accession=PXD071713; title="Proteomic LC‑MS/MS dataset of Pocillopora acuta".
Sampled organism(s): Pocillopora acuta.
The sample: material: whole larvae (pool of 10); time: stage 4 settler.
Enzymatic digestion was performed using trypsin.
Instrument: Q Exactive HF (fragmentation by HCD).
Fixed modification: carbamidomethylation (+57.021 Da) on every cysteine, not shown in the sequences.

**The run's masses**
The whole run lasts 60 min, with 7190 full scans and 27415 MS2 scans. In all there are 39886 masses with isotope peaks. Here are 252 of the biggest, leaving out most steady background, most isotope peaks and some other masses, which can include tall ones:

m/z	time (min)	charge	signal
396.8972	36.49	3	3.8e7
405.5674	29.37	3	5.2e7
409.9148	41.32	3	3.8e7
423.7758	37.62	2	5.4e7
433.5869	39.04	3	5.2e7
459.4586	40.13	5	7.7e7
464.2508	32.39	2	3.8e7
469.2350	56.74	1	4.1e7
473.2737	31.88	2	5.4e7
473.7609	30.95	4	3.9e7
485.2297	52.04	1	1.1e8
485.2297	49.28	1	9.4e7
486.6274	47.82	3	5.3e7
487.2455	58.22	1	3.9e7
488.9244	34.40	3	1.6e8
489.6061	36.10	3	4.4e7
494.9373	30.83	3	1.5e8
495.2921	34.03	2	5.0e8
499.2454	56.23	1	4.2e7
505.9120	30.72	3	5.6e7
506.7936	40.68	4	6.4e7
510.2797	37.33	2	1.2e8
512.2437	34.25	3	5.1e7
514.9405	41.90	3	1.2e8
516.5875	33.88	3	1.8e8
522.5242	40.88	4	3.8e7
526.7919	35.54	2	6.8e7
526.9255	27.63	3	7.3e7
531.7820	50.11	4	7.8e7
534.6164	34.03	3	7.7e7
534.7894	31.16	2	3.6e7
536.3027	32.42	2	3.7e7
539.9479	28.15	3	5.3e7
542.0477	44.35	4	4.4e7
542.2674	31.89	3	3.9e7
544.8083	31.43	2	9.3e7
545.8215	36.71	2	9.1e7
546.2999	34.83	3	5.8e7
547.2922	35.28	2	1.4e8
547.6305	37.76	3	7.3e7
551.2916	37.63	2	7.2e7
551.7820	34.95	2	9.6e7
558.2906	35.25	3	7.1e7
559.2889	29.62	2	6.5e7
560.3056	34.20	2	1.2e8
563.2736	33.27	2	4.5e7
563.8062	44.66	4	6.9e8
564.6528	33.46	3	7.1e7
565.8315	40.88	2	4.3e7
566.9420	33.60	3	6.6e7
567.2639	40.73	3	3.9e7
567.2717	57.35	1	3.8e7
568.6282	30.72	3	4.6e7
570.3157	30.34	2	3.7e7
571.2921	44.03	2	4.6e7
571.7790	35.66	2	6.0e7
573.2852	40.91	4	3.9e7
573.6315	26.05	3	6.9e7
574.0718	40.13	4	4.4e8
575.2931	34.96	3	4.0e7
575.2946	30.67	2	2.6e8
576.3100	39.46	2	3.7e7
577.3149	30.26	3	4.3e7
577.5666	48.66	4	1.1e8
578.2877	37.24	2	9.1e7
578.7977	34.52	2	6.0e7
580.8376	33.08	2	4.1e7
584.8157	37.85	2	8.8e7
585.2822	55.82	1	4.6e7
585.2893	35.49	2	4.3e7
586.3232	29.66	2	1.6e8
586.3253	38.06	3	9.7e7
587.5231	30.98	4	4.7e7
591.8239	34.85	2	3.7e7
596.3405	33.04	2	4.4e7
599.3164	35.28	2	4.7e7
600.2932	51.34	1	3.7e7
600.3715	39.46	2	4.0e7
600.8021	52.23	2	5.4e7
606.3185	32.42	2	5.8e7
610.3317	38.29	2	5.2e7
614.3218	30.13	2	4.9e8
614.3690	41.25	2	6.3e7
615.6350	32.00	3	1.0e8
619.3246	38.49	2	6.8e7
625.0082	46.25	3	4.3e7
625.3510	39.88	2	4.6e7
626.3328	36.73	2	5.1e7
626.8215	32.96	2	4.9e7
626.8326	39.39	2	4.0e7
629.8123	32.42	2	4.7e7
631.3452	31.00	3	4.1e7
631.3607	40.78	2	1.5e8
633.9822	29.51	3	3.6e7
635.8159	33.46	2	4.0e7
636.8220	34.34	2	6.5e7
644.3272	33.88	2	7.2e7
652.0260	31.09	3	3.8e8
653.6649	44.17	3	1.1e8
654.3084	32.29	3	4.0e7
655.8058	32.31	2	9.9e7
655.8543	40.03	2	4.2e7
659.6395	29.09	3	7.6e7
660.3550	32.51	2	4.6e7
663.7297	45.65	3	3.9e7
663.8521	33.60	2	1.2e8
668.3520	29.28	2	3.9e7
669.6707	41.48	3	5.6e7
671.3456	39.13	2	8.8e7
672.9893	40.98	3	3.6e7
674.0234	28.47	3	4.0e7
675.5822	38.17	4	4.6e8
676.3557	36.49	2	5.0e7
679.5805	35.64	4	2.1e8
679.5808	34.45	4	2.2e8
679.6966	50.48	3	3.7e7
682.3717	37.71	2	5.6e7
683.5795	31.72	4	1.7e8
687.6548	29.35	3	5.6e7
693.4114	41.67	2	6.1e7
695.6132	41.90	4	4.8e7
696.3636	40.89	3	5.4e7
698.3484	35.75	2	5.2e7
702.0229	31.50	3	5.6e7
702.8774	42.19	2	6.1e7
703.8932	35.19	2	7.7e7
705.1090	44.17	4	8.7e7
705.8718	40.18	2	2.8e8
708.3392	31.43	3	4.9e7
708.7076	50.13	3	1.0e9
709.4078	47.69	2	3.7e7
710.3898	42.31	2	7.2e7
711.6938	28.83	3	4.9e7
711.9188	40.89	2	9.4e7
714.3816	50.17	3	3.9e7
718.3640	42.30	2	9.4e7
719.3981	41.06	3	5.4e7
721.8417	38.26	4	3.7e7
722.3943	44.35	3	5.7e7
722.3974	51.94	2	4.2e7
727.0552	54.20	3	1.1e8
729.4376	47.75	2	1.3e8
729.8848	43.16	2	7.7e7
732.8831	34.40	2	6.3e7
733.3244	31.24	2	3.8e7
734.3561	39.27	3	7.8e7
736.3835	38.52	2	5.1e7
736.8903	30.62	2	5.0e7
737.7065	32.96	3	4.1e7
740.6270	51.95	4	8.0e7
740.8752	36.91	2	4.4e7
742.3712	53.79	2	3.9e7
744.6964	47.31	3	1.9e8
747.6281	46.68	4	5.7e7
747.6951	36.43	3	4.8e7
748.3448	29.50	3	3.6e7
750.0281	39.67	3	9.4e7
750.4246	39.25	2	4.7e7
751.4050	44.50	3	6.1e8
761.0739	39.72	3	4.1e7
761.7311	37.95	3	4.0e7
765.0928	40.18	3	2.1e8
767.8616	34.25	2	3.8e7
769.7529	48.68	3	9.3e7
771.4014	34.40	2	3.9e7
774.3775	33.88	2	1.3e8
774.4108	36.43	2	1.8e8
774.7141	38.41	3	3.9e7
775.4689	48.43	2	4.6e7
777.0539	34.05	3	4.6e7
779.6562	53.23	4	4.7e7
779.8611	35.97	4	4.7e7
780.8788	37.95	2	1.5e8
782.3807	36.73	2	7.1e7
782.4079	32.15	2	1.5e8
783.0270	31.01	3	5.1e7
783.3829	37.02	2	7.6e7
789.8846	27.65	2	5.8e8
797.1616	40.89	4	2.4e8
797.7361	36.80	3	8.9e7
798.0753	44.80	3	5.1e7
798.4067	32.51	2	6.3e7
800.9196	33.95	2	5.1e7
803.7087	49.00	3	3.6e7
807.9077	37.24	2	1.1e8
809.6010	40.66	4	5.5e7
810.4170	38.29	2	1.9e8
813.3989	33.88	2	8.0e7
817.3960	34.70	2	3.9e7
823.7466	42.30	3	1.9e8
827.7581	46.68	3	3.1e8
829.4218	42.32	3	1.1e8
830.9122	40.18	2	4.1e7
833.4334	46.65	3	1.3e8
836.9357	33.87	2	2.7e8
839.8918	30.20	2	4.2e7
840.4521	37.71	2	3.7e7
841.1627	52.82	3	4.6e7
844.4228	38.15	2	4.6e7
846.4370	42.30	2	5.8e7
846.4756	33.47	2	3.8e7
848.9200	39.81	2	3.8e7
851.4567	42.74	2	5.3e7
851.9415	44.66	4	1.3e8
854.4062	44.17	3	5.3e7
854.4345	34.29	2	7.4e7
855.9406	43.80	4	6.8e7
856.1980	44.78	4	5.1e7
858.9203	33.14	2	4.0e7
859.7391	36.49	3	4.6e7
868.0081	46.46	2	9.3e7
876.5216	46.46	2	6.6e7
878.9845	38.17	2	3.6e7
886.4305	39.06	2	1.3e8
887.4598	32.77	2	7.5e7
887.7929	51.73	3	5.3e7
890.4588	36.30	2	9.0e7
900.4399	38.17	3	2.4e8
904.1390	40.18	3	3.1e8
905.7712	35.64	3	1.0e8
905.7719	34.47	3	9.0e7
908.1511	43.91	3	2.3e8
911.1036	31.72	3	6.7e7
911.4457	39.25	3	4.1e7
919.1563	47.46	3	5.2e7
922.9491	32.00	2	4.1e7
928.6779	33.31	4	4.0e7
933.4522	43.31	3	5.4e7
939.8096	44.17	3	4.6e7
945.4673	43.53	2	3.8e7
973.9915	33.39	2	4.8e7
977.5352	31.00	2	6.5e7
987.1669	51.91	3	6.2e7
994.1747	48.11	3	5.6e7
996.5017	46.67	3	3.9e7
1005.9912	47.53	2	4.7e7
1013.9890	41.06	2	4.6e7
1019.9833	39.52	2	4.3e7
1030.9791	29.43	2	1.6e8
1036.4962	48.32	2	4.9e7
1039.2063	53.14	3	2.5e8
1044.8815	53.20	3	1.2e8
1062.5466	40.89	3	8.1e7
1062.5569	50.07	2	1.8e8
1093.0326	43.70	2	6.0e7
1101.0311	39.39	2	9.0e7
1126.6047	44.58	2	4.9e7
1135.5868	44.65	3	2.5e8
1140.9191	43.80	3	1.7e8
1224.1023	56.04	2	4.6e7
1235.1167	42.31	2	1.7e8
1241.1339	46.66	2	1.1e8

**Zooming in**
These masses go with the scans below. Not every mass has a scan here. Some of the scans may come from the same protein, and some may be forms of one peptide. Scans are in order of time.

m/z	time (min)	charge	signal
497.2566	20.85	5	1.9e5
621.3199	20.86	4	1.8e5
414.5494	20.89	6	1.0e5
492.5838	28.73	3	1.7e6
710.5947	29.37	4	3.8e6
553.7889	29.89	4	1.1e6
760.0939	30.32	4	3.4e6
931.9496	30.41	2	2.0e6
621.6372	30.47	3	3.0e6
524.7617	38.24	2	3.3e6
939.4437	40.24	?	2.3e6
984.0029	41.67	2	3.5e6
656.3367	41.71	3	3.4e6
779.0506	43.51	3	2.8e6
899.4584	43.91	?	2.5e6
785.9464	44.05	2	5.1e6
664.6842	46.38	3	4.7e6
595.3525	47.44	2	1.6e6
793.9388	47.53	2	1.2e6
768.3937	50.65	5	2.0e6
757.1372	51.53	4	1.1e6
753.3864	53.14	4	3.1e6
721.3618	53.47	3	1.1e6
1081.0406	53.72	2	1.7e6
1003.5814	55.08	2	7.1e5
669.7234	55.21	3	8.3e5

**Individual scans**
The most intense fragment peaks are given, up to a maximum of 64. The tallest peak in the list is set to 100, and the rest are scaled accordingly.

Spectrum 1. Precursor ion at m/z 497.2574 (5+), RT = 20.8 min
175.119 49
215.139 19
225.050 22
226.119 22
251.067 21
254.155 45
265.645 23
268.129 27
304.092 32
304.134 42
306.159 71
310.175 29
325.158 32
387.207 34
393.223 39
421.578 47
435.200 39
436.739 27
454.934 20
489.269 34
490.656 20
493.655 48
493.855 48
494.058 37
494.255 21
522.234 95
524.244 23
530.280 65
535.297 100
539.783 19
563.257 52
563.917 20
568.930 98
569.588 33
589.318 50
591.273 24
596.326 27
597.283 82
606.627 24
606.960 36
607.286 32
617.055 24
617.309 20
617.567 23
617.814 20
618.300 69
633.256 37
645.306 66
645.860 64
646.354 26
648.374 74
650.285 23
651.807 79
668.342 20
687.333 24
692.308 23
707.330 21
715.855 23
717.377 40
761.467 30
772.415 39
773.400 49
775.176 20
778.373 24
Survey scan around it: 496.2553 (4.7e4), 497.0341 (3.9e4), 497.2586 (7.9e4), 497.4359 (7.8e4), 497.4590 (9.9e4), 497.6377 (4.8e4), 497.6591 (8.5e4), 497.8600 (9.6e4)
Candidates, best first:
* QGRPILICNKGDEEVKDHAFR, probability 99%
From: glutamine--fructose-6-phosphate transaminase (isomerizing) (pdam_00016544, A0A3M6TFP6, Pocillopora damicornis)
Fragment assignments: 175.119 -> y1+; 265.645 -> y4++; 325.158 -> b3-NH3+; 387.207 -> y6++; 393.223 -> y3+; 436.739 -> y7++; 493.655 -> precursor-H2O^5; 493.855 -> precursor-NH3^5; 494.058 -> precursor-NH3^5 M+1; 494.255 -> precursor-NH3^5 M+2; 530.280 -> y4+; 535.297 -> b5-NH3+; 568.930 -> y14+++; 606.627 -> y15+++; 606.960 -> y15+++ M+1; 645.306 -> y5+; 648.374 -> b6-NH3+; 651.807 -> y11++; 668.342 -> b12-NH3++; 707.330 -> y12-NH3++; 715.855 -> y12++; 761.467 -> b7-NH3+; 773.400 -> y6+

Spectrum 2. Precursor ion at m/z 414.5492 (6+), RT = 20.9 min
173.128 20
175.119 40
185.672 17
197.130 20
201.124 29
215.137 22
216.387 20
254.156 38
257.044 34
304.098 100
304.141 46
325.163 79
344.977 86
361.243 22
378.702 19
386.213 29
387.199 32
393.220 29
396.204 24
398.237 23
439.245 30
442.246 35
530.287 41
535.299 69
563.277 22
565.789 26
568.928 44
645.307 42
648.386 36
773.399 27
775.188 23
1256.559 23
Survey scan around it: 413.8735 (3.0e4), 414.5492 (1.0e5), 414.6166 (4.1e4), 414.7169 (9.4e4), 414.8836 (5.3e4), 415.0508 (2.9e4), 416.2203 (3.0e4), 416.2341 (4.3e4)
The same neutral mass as scan 1, in a different charge state and at about the same time. The peaks in common include scan 1's y1+, y3+, y4+, y5+, y6+, y6++ and y14+++.
Candidates, best first:
* QGRPILICNKGDEEVKDHAFR, probability 90%
From: glutamine--fructose-6-phosphate transaminase (isomerizing) (pdam_00016544, A0A3M6TFP6, Pocillopora damicornis)
Fragment assignments: 175.119 -> y1+; 325.163 -> b3-NH3+; 387.199 -> y6++; 393.220 -> y3+; 439.245 -> b4+; 530.287 -> y4+; 535.299 -> b5-NH3+; 565.789 -> y9++; 568.928 -> y14+++; 645.307 -> y5+; 648.386 -> b6-NH3+; 773.399 -> y6+

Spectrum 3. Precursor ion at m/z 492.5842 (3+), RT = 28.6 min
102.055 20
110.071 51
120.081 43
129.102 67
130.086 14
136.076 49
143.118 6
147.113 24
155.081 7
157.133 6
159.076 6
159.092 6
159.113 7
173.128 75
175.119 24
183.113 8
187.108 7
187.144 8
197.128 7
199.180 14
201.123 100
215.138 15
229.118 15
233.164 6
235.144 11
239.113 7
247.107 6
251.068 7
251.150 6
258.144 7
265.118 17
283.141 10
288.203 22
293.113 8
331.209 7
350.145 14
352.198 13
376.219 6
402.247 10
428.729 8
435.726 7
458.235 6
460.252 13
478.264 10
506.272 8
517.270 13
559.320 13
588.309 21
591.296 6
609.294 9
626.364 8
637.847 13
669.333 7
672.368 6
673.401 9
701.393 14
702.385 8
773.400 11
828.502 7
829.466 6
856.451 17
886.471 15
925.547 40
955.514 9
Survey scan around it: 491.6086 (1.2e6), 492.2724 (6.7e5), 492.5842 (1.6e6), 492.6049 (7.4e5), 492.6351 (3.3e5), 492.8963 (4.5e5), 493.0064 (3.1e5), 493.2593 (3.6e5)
Candidates, best first:
* DIEYVTEHLTQK, probability 99%
From: RRM domain-containing protein (pdam_00002939, A0A3M6U8Q9, Pocillopora damicornis)
Fragment assignments: 102.055 -> Imm-E; 110.071 -> Imm-H; 129.102 -> y1-H2O+; 130.086 -> y1-NH3+; 136.076 -> Imm-Y; 147.113 -> y1+; 201.123 -> a2+; 229.118 -> b2+; 258.144 -> y2-NH3+; 352.198 -> internal-HLT; 376.219 -> y3+; 428.729 -> y7++; 478.264 -> y8++; 626.364 -> y5+; 856.451 -> y7+; 955.514 -> y8+

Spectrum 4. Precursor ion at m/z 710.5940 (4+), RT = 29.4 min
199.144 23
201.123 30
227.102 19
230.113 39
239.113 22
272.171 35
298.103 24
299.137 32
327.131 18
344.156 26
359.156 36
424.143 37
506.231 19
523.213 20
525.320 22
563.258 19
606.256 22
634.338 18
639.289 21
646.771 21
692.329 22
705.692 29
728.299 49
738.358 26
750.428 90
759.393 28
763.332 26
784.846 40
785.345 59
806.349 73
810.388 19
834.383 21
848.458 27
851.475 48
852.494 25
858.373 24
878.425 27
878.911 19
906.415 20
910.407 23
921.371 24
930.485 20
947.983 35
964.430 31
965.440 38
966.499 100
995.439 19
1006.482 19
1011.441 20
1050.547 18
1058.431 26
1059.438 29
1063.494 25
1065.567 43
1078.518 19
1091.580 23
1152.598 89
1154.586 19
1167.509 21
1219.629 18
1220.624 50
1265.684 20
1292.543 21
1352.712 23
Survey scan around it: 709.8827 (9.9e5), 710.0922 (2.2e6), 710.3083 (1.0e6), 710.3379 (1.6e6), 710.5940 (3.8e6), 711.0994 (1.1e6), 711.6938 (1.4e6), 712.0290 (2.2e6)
Candidates, best first:
* TGANPGFHEAVGDTMSLSVDTPQHLQK at M+2, probability 90%
From: Angiotensin-converting enzyme (pdam_00018135, A0A3M6TY47, Pocillopora damicornis)
Fragment assignments: 230.113 -> b3+; 327.131 -> b4-NH3+; 344.156 -> b4+; 639.289 -> internal-PGFHEA; 750.428 -> y6+; 834.383 -> b17-H2O++; 851.475 -> y7+; 964.430 -> b10-H2O+; 965.440 -> b10-H2O+ M+1; 966.499 -> y8+; 1063.494 -> b11-H2O+; 1065.567 -> y9+; 1152.598 -> y10+; 1265.684 -> y11+; 1352.712 -> y12+

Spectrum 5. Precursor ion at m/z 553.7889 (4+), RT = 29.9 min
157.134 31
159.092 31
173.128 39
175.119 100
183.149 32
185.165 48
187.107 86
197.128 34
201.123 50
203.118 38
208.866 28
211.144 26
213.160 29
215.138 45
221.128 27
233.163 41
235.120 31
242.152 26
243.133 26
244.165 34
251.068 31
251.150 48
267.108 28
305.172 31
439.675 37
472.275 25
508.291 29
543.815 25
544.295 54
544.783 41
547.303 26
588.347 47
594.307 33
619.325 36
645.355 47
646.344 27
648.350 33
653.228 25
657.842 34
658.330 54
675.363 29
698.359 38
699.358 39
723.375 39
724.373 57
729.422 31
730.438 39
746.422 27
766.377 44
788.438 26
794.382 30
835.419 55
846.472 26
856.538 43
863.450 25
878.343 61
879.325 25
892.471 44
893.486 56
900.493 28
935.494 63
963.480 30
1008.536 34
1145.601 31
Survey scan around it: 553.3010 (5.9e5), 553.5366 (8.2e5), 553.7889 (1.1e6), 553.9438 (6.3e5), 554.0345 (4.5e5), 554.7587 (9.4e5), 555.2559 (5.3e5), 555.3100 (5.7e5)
Candidates, best first:
* HKEELEIQQLQHFQTFR at M+1, probability 75%
From: Kinesin motor domain-containing protein (pdam_00021395, A0A3M6UXT1, Pocillopora damicornis), if the peptide is right
Fragment assignments: 175.119 -> y1+; 203.118 -> y3-H2O++; 594.307 -> y9-NH3++; 619.325 -> b5-H2O+; 657.842 -> y10-H2O++; 658.330 -> y10-NH3++; 698.359 -> y5+; 699.358 -> y5+ M+1; 723.375 -> y11++; 766.377 -> b6+; 835.419 -> y6+; 963.480 -> y7+

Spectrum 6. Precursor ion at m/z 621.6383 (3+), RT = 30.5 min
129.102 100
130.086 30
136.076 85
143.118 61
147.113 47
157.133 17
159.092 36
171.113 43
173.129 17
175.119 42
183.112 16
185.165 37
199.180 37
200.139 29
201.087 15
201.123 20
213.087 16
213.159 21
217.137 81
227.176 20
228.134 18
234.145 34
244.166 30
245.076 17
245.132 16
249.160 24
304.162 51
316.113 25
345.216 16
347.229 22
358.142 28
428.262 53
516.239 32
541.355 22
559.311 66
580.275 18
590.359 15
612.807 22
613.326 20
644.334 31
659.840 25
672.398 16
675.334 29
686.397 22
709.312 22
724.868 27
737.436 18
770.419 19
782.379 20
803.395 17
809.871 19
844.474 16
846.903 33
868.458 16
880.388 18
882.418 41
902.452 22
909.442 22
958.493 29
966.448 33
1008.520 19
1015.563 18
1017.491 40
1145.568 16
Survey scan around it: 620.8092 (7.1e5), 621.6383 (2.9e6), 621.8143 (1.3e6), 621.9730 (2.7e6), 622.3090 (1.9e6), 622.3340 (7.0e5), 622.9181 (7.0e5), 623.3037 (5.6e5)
Candidates, best first:
* VAEDVGFDKDDIPDLSK, probability 99%
From: ENTH domain-containing protein (pdam_00003970, A0A3M6TE87, Pocillopora damicornis)
Fragment assignments: 129.102 -> y1-H2O+; 130.086 -> y1-NH3+; 143.118 -> a2+; 147.113 -> y1+; 171.113 -> b2+; 234.145 -> y2+; 316.113 -> internal-AED; 347.229 -> y3+; 559.311 -> y5+; 672.398 -> y6+; 675.334 -> y12++; 724.868 -> y13++; 782.379 -> y14++; 846.903 -> y15++; 882.418 -> y16++; 902.452 -> y8+; 1145.568 -> y10+

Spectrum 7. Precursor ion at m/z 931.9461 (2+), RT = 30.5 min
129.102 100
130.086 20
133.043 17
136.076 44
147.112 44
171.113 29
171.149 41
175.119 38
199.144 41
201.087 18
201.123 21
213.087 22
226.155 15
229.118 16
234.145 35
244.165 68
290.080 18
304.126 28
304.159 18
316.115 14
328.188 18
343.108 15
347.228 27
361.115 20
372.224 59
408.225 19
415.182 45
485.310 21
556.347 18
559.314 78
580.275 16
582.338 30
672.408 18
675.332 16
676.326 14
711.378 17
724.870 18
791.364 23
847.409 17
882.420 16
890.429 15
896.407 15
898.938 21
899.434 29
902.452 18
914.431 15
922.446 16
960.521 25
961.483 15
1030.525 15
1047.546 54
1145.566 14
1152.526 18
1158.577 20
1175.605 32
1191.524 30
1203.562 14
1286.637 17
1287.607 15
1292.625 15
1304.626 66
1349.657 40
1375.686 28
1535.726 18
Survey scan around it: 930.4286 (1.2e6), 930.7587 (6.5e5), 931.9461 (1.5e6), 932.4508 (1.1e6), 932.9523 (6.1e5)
The same neutral mass as scan 6, at another charge and at about the same time. The peaks in common include scan 6's y2+, y3+, y5+, y8+, y10+, y12++, y13++ and y16++.
Candidates, best first:
* VAEDVGFDKDDIPDLSK, probability 90%
From: ENTH domain-containing protein (pdam_00003970, A0A3M6TE87, Pocillopora damicornis)
Fragment assignments: 129.102 -> y1-H2O+; 130.086 -> y1-NH3+; 147.112 -> y1+; 171.113 -> b2+; 234.145 -> y2+; 316.115 -> internal-AED; 347.228 -> y3+; 415.182 -> b4+; 559.314 -> y5+; 675.332 -> y12++; 724.870 -> y13++; 882.420 -> y16++; 902.452 -> y8+; 1145.566 -> y10+; 1191.524 -> b11+; 1292.625 -> y11+; 1349.657 -> y12+

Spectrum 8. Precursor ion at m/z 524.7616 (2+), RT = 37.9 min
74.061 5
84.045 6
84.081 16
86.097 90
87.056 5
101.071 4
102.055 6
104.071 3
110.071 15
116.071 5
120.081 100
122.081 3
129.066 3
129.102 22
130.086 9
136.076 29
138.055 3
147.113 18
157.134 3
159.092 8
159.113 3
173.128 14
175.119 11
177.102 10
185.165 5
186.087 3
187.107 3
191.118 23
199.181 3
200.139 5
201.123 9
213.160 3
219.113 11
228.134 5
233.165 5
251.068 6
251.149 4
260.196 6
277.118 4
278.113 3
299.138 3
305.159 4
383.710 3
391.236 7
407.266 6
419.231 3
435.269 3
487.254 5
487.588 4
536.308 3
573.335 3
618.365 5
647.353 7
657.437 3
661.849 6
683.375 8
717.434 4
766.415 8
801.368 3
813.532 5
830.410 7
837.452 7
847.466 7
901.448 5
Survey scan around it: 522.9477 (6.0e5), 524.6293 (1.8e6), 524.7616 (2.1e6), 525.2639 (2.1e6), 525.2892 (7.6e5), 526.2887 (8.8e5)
Candidates, best first:
* FAM[Oxidation]FEFLK, probability 99%
From: Citrate transport protein (pdam_00004876, A0A3M6TLU7, Pocillopora damicornis)
Fragment assignments: 84.045 -> Imm-E-H2O; 84.081 -> Imm-K-NH3; 86.097 -> Imm-L/I; 102.055 -> Imm-E; 120.081 -> Imm-F; 129.102 -> y1-H2O+; 130.086 -> y1-NH3+; 147.113 -> y1+; 191.118 -> a2+; 219.113 -> b2+; 260.196 -> y2+; 277.118 -> internal-FE; 407.266 -> y3+; 536.308 -> y4+; 683.375 -> y5+; 766.415 -> y6-CH4SO+; 830.410 -> y6+; 837.452 -> y7-CH4SO+; 901.448 -> y7+

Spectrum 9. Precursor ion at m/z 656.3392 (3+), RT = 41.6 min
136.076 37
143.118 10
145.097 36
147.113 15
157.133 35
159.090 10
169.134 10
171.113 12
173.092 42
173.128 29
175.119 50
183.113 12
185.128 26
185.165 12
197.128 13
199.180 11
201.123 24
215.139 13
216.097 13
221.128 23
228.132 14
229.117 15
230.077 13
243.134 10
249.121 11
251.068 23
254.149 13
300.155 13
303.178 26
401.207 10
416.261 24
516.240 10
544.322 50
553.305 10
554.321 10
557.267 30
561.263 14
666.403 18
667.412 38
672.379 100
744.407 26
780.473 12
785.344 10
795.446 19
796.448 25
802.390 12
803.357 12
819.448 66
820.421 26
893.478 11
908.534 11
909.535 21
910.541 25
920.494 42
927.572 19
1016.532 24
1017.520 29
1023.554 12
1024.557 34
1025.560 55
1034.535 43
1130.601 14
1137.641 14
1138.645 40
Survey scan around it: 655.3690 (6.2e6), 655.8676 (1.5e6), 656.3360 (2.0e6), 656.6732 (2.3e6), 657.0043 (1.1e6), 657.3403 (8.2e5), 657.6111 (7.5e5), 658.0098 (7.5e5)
Candidates, best first:
* LADNFSTALNTFQQLQR, probability 99%
From: t-SNARE coiled-coil homology domain-containing protein (pdam_00010477, A0A3M6V138, Pocillopora damicornis)
Fragment assignments: 157.133 -> a2+; 175.119 -> y1+; 185.128 -> b2+; 300.155 -> b3+; 303.178 -> y2+; 416.261 -> y3+; 544.322 -> y4+; 561.263 -> b5+; 672.379 -> y5+; 803.357 -> b8-NH3+; 819.448 -> y6+; 920.494 -> y7+; 1016.532 -> y8-H2O+; 1017.520 -> y8-NH3+; 1034.535 -> y8+; 1130.601 -> y9-NH3+

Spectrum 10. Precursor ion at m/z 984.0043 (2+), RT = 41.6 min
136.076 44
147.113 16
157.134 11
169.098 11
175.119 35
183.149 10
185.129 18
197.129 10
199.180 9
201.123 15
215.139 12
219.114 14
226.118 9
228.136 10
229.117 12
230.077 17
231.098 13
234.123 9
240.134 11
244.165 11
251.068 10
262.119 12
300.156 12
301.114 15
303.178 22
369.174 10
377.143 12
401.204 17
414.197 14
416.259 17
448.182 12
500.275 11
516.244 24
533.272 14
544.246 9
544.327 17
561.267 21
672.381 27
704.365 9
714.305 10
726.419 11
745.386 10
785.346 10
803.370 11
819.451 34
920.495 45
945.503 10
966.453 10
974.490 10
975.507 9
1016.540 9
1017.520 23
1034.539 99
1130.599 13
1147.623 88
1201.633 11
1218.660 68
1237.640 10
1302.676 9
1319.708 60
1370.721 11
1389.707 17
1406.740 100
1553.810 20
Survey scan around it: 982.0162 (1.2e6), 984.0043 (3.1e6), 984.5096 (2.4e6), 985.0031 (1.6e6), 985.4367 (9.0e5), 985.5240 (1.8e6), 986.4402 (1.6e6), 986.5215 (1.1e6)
Same neutral mass as scan 9, at another charge and at about the same time. Shared peaks include scan 9's b5+, y1+, y2+, y3+, y5+, y6+, y7+ and y8+.
Candidates, best first:
* LADNFSTALNTFQQLQR, probability 99%
From: t-SNARE coiled-coil homology domain-containing protein (pdam_00010477, A0A3M6V138, Pocillopora damicornis)
Fragment assignments: 157.134 -> a2+; 175.119 -> y1+; 185.129 -> b2+; 228.136 -> internal-LN; 230.077 -> internal-DN; 234.123 -> internal-NF-CO; 262.119 -> internal-NF; 300.156 -> b3+; 301.114 -> internal-ADN; 303.178 -> y2+; 377.143 -> internal-DNF; 414.197 -> b4+; 416.259 -> y3+; 448.182 -> internal-ADNF; 533.272 -> a5+; 544.246 -> b5-NH3+; 561.267 -> b5+; 672.381 -> y5+; 819.451 -> y6+; 920.495 -> y7+; 1017.520 -> y8-NH3+; 1034.539 -> y8+; 1130.599 -> y9-NH3+; 1147.623 -> y9+; 1201.633 -> y10-NH3+; 1218.660 -> y10+; 1302.676 -> y11-NH3+; 1319.708 -> y11+; 1389.707 -> y12-NH3+; 1406.740 -> y12+; 1553.810 -> y13+

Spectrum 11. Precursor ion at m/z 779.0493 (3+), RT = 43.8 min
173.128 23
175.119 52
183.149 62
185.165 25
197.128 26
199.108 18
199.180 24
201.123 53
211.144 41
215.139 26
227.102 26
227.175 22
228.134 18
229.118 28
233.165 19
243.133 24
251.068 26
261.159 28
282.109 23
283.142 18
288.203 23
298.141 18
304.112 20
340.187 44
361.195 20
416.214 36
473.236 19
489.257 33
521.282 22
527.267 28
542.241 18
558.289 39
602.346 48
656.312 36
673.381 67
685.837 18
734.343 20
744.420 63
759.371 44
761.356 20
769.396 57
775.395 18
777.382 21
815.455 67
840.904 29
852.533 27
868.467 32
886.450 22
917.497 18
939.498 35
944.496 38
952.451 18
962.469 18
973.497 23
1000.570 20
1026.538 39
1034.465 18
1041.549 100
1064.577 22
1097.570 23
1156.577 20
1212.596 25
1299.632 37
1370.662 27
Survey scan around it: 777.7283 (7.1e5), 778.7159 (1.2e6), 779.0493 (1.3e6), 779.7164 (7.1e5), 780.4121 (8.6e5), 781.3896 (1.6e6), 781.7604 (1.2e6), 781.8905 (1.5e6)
Candidates, best first:
* DSPIEIYFASDASAVIEHTNR, probability 90%
From: glutamine--fructose-6-phosphate transaminase (isomerizing) (pdam_00016544, A0A3M6TFP6, Pocillopora damicornis)
Fragment assignments: 175.119 -> y1+; 282.109 -> b3-H2O+; 340.187 -> internal-PIE; 527.267 -> y4+; 542.241 -> b5+; 656.312 -> y5+; 685.837 -> y13++; 759.371 -> y14++; 769.396 -> y6+; 840.904 -> y15++; 868.467 -> y7+; 939.498 -> y8+; 1026.538 -> y9+; 1097.570 -> y10+; 1212.596 -> y11+; 1299.632 -> y12+; 1370.662 -> y13+

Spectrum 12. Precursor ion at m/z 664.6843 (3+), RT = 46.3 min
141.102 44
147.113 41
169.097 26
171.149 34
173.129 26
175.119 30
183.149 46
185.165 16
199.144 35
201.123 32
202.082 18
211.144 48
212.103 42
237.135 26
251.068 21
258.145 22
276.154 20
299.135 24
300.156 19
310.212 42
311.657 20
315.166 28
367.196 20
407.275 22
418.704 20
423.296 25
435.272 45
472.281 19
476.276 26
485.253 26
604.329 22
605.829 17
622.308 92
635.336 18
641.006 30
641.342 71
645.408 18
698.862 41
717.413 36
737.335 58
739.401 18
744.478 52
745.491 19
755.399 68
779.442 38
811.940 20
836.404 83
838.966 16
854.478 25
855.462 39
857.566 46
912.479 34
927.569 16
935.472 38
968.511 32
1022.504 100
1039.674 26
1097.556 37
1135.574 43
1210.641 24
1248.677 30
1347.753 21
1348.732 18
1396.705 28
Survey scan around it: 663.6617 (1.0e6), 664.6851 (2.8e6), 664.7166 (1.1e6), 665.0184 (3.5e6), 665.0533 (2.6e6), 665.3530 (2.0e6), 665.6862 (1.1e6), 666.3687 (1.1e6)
Candidates, best first:
* APNSLLDALENHLQSLEK, probability 99%
From: ENTH domain-containing protein (pdam_00003970, A0A3M6TE87, Pocillopora damicornis)
Fragment assignments: 141.102 -> a2+; 147.113 -> y1+; 169.097 -> b2+; 258.145 -> y2-H2O+; 276.154 -> y2+; 299.135 -> internal-PNS; 300.156 -> internal-LDA; 315.166 -> internal-NSL; 476.276 -> y4+; 604.329 -> y5+; 605.829 -> y10++; 641.006 -> y17+++; 641.342 -> y11++; 698.862 -> y12++; 717.413 -> y6+; 755.399 -> y13++; 811.940 -> y14++; 854.478 -> y7+; 855.462 -> y15++; 912.479 -> y16++; 968.511 -> y8+; 1097.556 -> y9+; 1210.641 -> y10+; 1396.705 -> y12+

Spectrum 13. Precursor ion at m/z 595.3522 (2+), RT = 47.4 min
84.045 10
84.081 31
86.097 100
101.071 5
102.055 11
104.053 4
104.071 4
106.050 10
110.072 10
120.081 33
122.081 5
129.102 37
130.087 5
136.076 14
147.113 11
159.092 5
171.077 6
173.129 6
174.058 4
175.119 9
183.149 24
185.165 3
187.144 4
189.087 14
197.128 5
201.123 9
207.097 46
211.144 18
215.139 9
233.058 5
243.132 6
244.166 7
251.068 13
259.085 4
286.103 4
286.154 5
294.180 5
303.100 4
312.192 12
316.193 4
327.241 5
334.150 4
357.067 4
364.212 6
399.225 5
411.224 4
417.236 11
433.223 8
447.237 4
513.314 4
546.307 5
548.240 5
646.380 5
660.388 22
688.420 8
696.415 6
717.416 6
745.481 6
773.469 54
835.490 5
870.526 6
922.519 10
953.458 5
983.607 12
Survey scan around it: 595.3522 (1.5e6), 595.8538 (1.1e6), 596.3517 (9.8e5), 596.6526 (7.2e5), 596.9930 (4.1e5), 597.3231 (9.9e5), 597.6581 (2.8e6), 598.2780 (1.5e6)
Candidates, best first:
* KVVWFLPITS, probability 99%
From: MACPF domain-containing protein (pdam_00023929, A0A3M6TR58, Pocillopora damicornis)
Fragment assignments: 84.081 -> Imm-K-NH3; 86.097 -> Imm-L/I; 106.050 -> y1+; 120.081 -> Imm-F; 159.092 -> Imm-W; 187.144 -> internal-IT-CO; 189.087 -> y2-H2O+; 197.128 -> internal-IT-H2O; 207.097 -> y2+; 211.144 -> b2-NH3+; 215.139 -> internal-IT; 286.154 -> internal-VW; 294.180 -> internal-PIT-H2O; 312.192 -> internal-PIT; 327.241 -> b3+; 399.225 -> y4-H2O+; 417.236 -> y4+; 433.223 -> internal-VWF; 447.237 -> internal-WFL; 513.314 -> b4+; 546.307 -> internal-VWFL; 660.388 -> b5+; 745.481 -> a6+; 773.469 -> b6+; 870.526 -> b7+; 983.607 -> b8+

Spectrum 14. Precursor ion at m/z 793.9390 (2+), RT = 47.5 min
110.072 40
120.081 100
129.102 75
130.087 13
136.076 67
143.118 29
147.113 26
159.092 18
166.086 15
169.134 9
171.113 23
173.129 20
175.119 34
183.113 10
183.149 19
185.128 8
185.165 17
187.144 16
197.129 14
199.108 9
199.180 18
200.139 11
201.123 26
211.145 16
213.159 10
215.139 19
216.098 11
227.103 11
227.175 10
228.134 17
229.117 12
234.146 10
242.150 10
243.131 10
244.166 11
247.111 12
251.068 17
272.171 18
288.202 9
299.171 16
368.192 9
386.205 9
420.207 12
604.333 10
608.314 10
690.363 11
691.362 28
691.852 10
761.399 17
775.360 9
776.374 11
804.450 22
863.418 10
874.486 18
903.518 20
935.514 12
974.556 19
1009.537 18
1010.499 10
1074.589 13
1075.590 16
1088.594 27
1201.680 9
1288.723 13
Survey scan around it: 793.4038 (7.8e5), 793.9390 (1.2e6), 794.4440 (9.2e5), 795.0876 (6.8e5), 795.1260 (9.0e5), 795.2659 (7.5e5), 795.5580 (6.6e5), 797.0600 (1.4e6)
Candidates, best first:
* GIQSLNAVLSALADSK, probability 99%
From: Kinesin motor domain-containing protein (pdam_00021395, A0A3M6UXT1, Pocillopora damicornis)
Fragment assignments: 129.102 -> y1-H2O+; 130.087 -> y1-NH3+; 143.118 -> a2+; 147.113 -> y1+; 171.113 -> b2+; 234.146 -> y2+; 299.171 -> b3+; 368.192 -> b4-H2O+; 386.205 -> b4+; 420.207 -> y4+; 604.333 -> y6+; 691.362 -> y7+; 804.450 -> y8+; 903.518 -> y9+; 974.556 -> y10+; 1088.594 -> y11+; 1201.680 -> y12+; 1288.723 -> y13+

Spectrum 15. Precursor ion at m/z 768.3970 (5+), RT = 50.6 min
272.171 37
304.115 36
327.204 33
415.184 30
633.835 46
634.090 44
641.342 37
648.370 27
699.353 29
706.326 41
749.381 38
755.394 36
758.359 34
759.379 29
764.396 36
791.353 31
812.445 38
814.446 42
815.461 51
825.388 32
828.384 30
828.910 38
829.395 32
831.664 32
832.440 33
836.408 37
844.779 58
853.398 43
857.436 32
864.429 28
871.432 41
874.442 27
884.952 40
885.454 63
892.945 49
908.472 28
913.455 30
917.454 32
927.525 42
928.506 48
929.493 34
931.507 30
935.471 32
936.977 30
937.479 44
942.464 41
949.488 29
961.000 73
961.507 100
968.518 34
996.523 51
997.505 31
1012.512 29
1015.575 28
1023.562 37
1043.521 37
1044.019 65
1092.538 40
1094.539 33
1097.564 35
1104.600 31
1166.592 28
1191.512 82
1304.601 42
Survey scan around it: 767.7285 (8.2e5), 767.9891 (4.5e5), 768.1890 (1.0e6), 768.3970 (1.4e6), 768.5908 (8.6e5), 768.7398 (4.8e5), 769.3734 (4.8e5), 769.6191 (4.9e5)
Candidates, best first:
* VAEDVGFDKDDIPDLSKAPNSLLDALENHLQSLEK at M+2, probability 90%
From: ENTH domain-containing protein (pdam_00003970, A0A3M6TE87, Pocillopora damicornis)
Fragment assignments: 415.184 -> b4+; 641.342 -> y11++; 755.394 -> y13++; 764.396 -> precursor-H2O^5; 812.445 -> y22+++; 844.779 -> y23+++; 961.000 -> y17++; 961.507 -> y17++ M+1; 968.518 -> y8+; 996.523 -> y18++; 1097.564 -> y9+; 1191.512 -> b11+; 1304.601 -> b12+

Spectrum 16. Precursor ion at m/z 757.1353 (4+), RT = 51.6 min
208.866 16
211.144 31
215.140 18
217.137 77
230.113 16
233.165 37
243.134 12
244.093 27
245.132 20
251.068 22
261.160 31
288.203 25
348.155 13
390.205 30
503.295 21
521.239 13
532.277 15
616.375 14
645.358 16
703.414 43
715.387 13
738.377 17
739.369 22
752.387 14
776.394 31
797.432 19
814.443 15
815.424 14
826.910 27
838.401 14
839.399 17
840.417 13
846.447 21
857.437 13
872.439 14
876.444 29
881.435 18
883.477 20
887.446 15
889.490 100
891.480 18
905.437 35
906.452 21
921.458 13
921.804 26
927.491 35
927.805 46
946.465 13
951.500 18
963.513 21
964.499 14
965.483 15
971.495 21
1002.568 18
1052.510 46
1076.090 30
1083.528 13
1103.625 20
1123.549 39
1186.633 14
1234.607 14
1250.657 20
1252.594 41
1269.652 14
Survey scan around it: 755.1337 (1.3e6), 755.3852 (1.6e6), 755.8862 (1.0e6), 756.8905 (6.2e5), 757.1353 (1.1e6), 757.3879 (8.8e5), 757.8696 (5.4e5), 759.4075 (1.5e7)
Candidates, best first:
* LMNEADEAPKPVQHTLM[Oxidation]TIWSILQSR at M+1, probability 60%
* LMN[Deamidated]EADEAPKPVQHTLM[Oxidation]TIWSILQSR, probability 35%
A deamidated peptide is hard to tell from a heavier isotope of the unmodified one.
From: MACPF domain-containing protein (pdam_00023929, A0A3M6TR58, Pocillopora damicornis)
Fragment assignments, assuming the first: 217.137 -> a2+; 245.132 -> b2+; 390.205 -> y3+; 503.295 -> y4+; 616.375 -> y5+; 703.414 -> y6+; 752.387 -> precursor-H2O++++; 846.447 -> y22+++; 889.490 -> y7+; 921.804 -> b24+++; 927.491 -> y24+++; 963.513 -> y16++; 1002.568 -> y8+; 1076.090 -> y18++; 1103.625 -> y9+; 1250.657 -> y10+

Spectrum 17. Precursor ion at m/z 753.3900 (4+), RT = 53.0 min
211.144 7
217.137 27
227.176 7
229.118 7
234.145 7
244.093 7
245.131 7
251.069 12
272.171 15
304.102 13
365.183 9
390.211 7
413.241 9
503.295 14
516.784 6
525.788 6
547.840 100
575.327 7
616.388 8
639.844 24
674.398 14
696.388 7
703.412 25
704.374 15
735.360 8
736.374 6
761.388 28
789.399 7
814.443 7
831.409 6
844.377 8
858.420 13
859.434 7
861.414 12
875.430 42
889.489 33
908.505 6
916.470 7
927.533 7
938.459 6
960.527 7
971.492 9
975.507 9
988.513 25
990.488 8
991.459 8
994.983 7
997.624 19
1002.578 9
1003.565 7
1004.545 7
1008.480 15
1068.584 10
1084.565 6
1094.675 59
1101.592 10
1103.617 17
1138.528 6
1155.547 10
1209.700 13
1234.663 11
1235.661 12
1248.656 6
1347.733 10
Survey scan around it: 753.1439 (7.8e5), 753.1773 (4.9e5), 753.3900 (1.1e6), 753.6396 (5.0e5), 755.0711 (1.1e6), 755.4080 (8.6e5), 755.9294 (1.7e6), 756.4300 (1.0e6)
Candidates, best first:
* LMNEADEAPKPVQHTLMTIWSILQSR at M+2, probability 85%
From: MACPF domain-containing protein (pdam_00023929, A0A3M6TR58, Pocillopora damicornis)
Fragment assignments: 217.137 -> a2+; 245.131 -> b2+; 390.211 -> y3+; 503.295 -> y4+; 616.388 -> y5+; 703.412 -> y6+; 831.409 -> b15++; 889.489 -> y7+; 916.470 -> b24+++; 994.983 -> b18-H2O++; 1002.578 -> y8+; 1103.617 -> y9+; 1234.663 -> y10+; 1235.661 -> y10+ M+1; 1347.733 -> y11+

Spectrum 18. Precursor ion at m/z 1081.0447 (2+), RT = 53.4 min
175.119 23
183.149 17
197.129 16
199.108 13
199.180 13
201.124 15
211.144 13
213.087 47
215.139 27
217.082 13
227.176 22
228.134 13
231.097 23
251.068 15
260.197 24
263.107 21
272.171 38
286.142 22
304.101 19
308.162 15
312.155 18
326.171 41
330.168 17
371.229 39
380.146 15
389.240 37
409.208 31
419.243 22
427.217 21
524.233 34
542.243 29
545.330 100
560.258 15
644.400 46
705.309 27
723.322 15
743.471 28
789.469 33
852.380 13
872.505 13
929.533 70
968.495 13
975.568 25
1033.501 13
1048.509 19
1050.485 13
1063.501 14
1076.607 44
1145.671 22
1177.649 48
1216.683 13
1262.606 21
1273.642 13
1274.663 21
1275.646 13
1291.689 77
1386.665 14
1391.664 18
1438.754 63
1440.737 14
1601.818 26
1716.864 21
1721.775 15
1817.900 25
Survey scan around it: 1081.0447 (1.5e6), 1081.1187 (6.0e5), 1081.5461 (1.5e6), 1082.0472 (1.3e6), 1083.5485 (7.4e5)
Candidates, best first:
* ETLTDYFNTFGEVVGVEIK, probability 90%
From: RRM domain-containing protein (pdam_00002939, A0A3M6U8Q9, Pocillopora damicornis)
Fragment assignments: 197.129 -> internal-TL-H2O; 213.087 -> b2-H2O+; 215.139 -> internal-TL; 217.082 -> internal-TD; 231.097 -> b2+; 260.197 -> y2+; 286.142 -> internal-GEV; 312.155 -> internal-LTD-H2O; 326.171 -> b3-H2O+; 330.168 -> internal-LTD; 371.229 -> y3-H2O+; 380.146 -> internal-TDY; 389.240 -> y3+; 427.217 -> b4-H2O+; 542.243 -> b5-H2O+; 545.330 -> y5+; 560.258 -> b5+; 644.400 -> y6+; 705.309 -> b6-H2O+; 723.322 -> b6+; 743.471 -> y7+; 852.380 -> b7-H2O+; 872.505 -> y8+; 929.533 -> y9+; 1076.607 -> y10+; 1177.649 -> y11+; 1274.663 -> y12-NH3+; 1291.689 -> y12+; 1438.754 -> y13+; 1601.818 -> y14+; 1716.864 -> y15+; 1817.900 -> y16+

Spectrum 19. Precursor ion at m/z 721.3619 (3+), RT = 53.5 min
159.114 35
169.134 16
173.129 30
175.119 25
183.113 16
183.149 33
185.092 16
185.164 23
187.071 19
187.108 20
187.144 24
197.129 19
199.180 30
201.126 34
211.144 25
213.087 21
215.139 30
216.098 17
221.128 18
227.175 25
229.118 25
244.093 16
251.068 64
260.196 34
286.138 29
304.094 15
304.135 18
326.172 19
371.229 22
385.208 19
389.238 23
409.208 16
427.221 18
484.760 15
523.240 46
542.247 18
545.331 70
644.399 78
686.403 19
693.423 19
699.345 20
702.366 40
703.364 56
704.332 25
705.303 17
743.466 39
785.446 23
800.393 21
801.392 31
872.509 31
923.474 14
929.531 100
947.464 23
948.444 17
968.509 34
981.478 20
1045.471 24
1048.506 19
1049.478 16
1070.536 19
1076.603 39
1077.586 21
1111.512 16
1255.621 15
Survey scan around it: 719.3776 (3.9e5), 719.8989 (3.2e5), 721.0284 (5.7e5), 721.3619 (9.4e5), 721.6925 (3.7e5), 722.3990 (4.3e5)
Candidates, best first:
* ETLTDYFNTFGEVVGVEIK at M+1, probability 90%
From: RRM domain-containing protein (pdam_00002939, A0A3M6U8Q9, Pocillopora damicornis)
Fragment assignments: 213.087 -> b2-H2O+; 260.196 -> y2+; 286.138 -> internal-GEV; 326.172 -> b3-H2O+; 371.229 -> y3-H2O+; 385.208 -> internal-GEVV; 389.238 -> y3+; 427.221 -> b4-H2O+; 542.247 -> b5-H2O+; 545.331 -> y5+; 644.399 -> y6+; 705.303 -> b6-H2O+; 743.466 -> y7+; 872.509 -> y8+; 929.531 -> y9+; 1076.603 -> y10+

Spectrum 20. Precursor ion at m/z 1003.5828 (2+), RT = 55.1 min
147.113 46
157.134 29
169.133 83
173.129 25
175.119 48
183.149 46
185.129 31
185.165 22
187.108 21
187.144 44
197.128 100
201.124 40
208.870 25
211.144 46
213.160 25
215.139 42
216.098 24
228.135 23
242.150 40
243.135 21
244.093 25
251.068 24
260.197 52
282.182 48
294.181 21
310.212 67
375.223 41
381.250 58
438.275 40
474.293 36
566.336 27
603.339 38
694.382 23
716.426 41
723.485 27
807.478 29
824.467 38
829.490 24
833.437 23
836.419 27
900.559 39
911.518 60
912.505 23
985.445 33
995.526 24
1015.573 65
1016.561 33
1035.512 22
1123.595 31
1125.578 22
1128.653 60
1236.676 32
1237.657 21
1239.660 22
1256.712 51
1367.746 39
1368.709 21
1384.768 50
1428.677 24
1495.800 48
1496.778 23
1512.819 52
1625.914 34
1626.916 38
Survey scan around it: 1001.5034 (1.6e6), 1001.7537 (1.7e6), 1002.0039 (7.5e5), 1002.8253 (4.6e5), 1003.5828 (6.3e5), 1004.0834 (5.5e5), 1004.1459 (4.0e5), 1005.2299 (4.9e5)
Candidates, best first:
* ALPVLQQQIDALLEVDIK, probability 99%
From: ENTH domain-containing protein (pdam_00003970, A0A3M6TE87, Pocillopora damicornis)
Fragment assignments: 147.113 -> y1+; 157.134 -> a2+; 185.129 -> b2+; 260.197 -> y2+; 282.182 -> b3+; 310.212 -> internal-LPV; 375.223 -> y3+; 381.250 -> b4+; 438.275 -> internal-PVLQ; 474.293 -> y4+; 603.339 -> y5+; 716.426 -> y6+; 911.518 -> y16++; 1015.573 -> y9+; 1128.653 -> y10+; 1256.712 -> y11+; 1367.746 -> y12-NH3+; 1384.768 -> y12+; 1495.800 -> y13-NH3+; 1512.819 -> y13+; 1625.914 -> y14+; 1626.916 -> y14+ M+1

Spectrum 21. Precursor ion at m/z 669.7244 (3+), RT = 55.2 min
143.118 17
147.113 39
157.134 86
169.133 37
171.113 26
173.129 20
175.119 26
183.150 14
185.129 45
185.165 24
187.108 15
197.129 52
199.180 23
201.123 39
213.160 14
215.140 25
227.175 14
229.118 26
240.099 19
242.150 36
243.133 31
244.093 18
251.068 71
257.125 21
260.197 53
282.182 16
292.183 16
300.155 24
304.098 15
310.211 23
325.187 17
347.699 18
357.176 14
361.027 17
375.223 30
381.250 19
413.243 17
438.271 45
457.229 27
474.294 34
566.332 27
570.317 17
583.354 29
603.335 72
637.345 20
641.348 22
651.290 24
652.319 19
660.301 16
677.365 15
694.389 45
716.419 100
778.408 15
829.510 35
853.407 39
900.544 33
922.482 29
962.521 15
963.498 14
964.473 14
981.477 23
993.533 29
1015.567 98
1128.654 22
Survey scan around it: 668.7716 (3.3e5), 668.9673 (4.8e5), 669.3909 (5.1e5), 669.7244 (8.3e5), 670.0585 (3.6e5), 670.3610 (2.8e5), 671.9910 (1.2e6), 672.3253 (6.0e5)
Candidates, best first:
* ALPVLQQQIDALLEVDIK at M+1, probability 98%
From: ENTH domain-containing protein (pdam_00003970, A0A3M6TE87, Pocillopora damicornis)
Fragment assignments: 147.113 -> y1+; 157.134 -> a2+; 185.129 -> b2+; 260.197 -> y2+; 282.182 -> b3+; 300.155 -> internal-IDA; 310.211 -> internal-LPV; 357.176 -> internal-QID; 375.223 -> y3+; 381.250 -> b4+; 413.243 -> internal-IDAL; 438.271 -> internal-PVLQ; 457.229 -> internal-LEVD; 474.294 -> y4+; 566.332 -> internal-PVLQQ; 603.335 -> y5+; 694.389 -> internal-PVLQQQ; 716.419 -> y6+; 829.510 -> y7+; 900.544 -> y8+; 1015.567 -> y9+; 1128.654 -> y10+

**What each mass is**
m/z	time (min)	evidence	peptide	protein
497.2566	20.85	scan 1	QGRPILICNKGDEEVKDHAFR	glutamine--fructose-6-phosphate transaminase (isomerizing) (A0A3M6TFP6)
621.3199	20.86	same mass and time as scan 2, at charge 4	QGRPILICNKGDEEVKDHAFR	glutamine--fructose-6-phosphate transaminase (isomerizing) (A0A3M6TFP6)
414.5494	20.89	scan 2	QGRPILICNKGDEEVKDHAFR	glutamine--fructose-6-phosphate transaminase (isomerizing) (A0A3M6TFP6)
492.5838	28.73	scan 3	DIEYVTEHLTQK	RRM domain-containing protein (A0A3M6U8Q9)
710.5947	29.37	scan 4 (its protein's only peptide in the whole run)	TGANPGFHEAVGDTMSLSVDTPQHLQK at M+2	Angiotensin-converting enzyme (A0A3M6TY47) (rests on one peptide)
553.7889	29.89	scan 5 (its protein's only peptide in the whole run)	HKEELEIQQLQHFQTFR at M+1 (uncertain)	Kinesin motor domain-containing protein (A0A3M6UXT1), if the peptide is right (rests on one peptide)
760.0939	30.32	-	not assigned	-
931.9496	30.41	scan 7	VAEDVGFDKDDIPDLSK	ENTH domain-containing protein (A0A3M6TE87)
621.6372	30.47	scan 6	VAEDVGFDKDDIPDLSK	ENTH domain-containing protein (A0A3M6TE87)
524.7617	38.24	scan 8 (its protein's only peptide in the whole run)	FAM[Oxidation]FEFLK	Citrate transport protein (A0A3M6TLU7) (rests on one peptide)
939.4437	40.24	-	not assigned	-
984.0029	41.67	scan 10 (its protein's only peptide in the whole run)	LADNFSTALNTFQQLQR	t-SNARE coiled-coil homology domain-containing protein (A0A3M6V138) (rests on one peptide)
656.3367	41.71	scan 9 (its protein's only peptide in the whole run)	LADNFSTALNTFQQLQR	t-SNARE coiled-coil homology domain-containing protein (A0A3M6V138) (rests on one peptide)
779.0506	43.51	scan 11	DSPIEIYFASDASAVIEHTNR	glutamine--fructose-6-phosphate transaminase (isomerizing) (A0A3M6TFP6)
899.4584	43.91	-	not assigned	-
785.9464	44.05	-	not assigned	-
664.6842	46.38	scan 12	APNSLLDALENHLQSLEK	ENTH domain-containing protein (A0A3M6TE87)
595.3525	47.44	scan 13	KVVWFLPITS	MACPF domain-containing protein (A0A3M6TR58)
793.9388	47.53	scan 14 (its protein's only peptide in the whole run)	GIQSLNAVLSALADSK	Kinesin motor domain-containing protein (A0A3M6UXT1) (rests on one peptide)
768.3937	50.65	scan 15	VAEDVGFDKDDIPDLSKAPNSLLDALENHLQSLEK at M+2	ENTH domain-containing protein (A0A3M6TE87)
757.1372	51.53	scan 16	LMNEADEAPKPVQHTLM[Oxidation]TIWSILQSR at M+1 (uncertain)	MACPF domain-containing protein (A0A3M6TR58)
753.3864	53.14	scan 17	LMNEADEAPKPVQHTLMTIWSILQSR at M+2	MACPF domain-containing protein (A0A3M6TR58)
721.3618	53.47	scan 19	ETLTDYFNTFGEVVGVEIK at M+1	RRM domain-containing protein (A0A3M6U8Q9)
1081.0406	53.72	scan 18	ETLTDYFNTFGEVVGVEIK	RRM domain-containing protein (A0A3M6U8Q9)
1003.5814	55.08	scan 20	ALPVLQQQIDALLEVDIK	ENTH domain-containing protein (A0A3M6TE87)
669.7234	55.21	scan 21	ALPVLQQQIDALLEVDIK at M+1	ENTH domain-containing protein (A0A3M6TE87)

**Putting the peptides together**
- Scans 1, 2 and 11: 2 peptides of glutamine--fructose-6-phosphate transaminase (isomerizing) (pdam_00016544, A0A3M6TFP6, Pocillopora damicornis). These scans cover residues 306-326 and 669-689 of its 737 residues.
- Scans 3, 18 and 19: 2 peptides of RRM domain-containing protein (pdam_00002939, A0A3M6U8Q9, Pocillopora damicornis). These scans cover residues 37-55 and 107-118 of its 164 residues.
- Scans 6, 7, 12, 15, 20 and 21: 4 peptides of ENTH domain-containing protein (pdam_00003970, A0A3M6TE87, Pocillopora damicornis). These scans cover residues 165-182 and 251-285 of its 643 residues.
- Scans 13, 16 and 17: 2 peptides of MACPF domain-containing protein (pdam_00023929, A0A3M6TR58, Pocillopora damicornis). These scans cover residues 436-445 and 943-968 of its 1127 residues.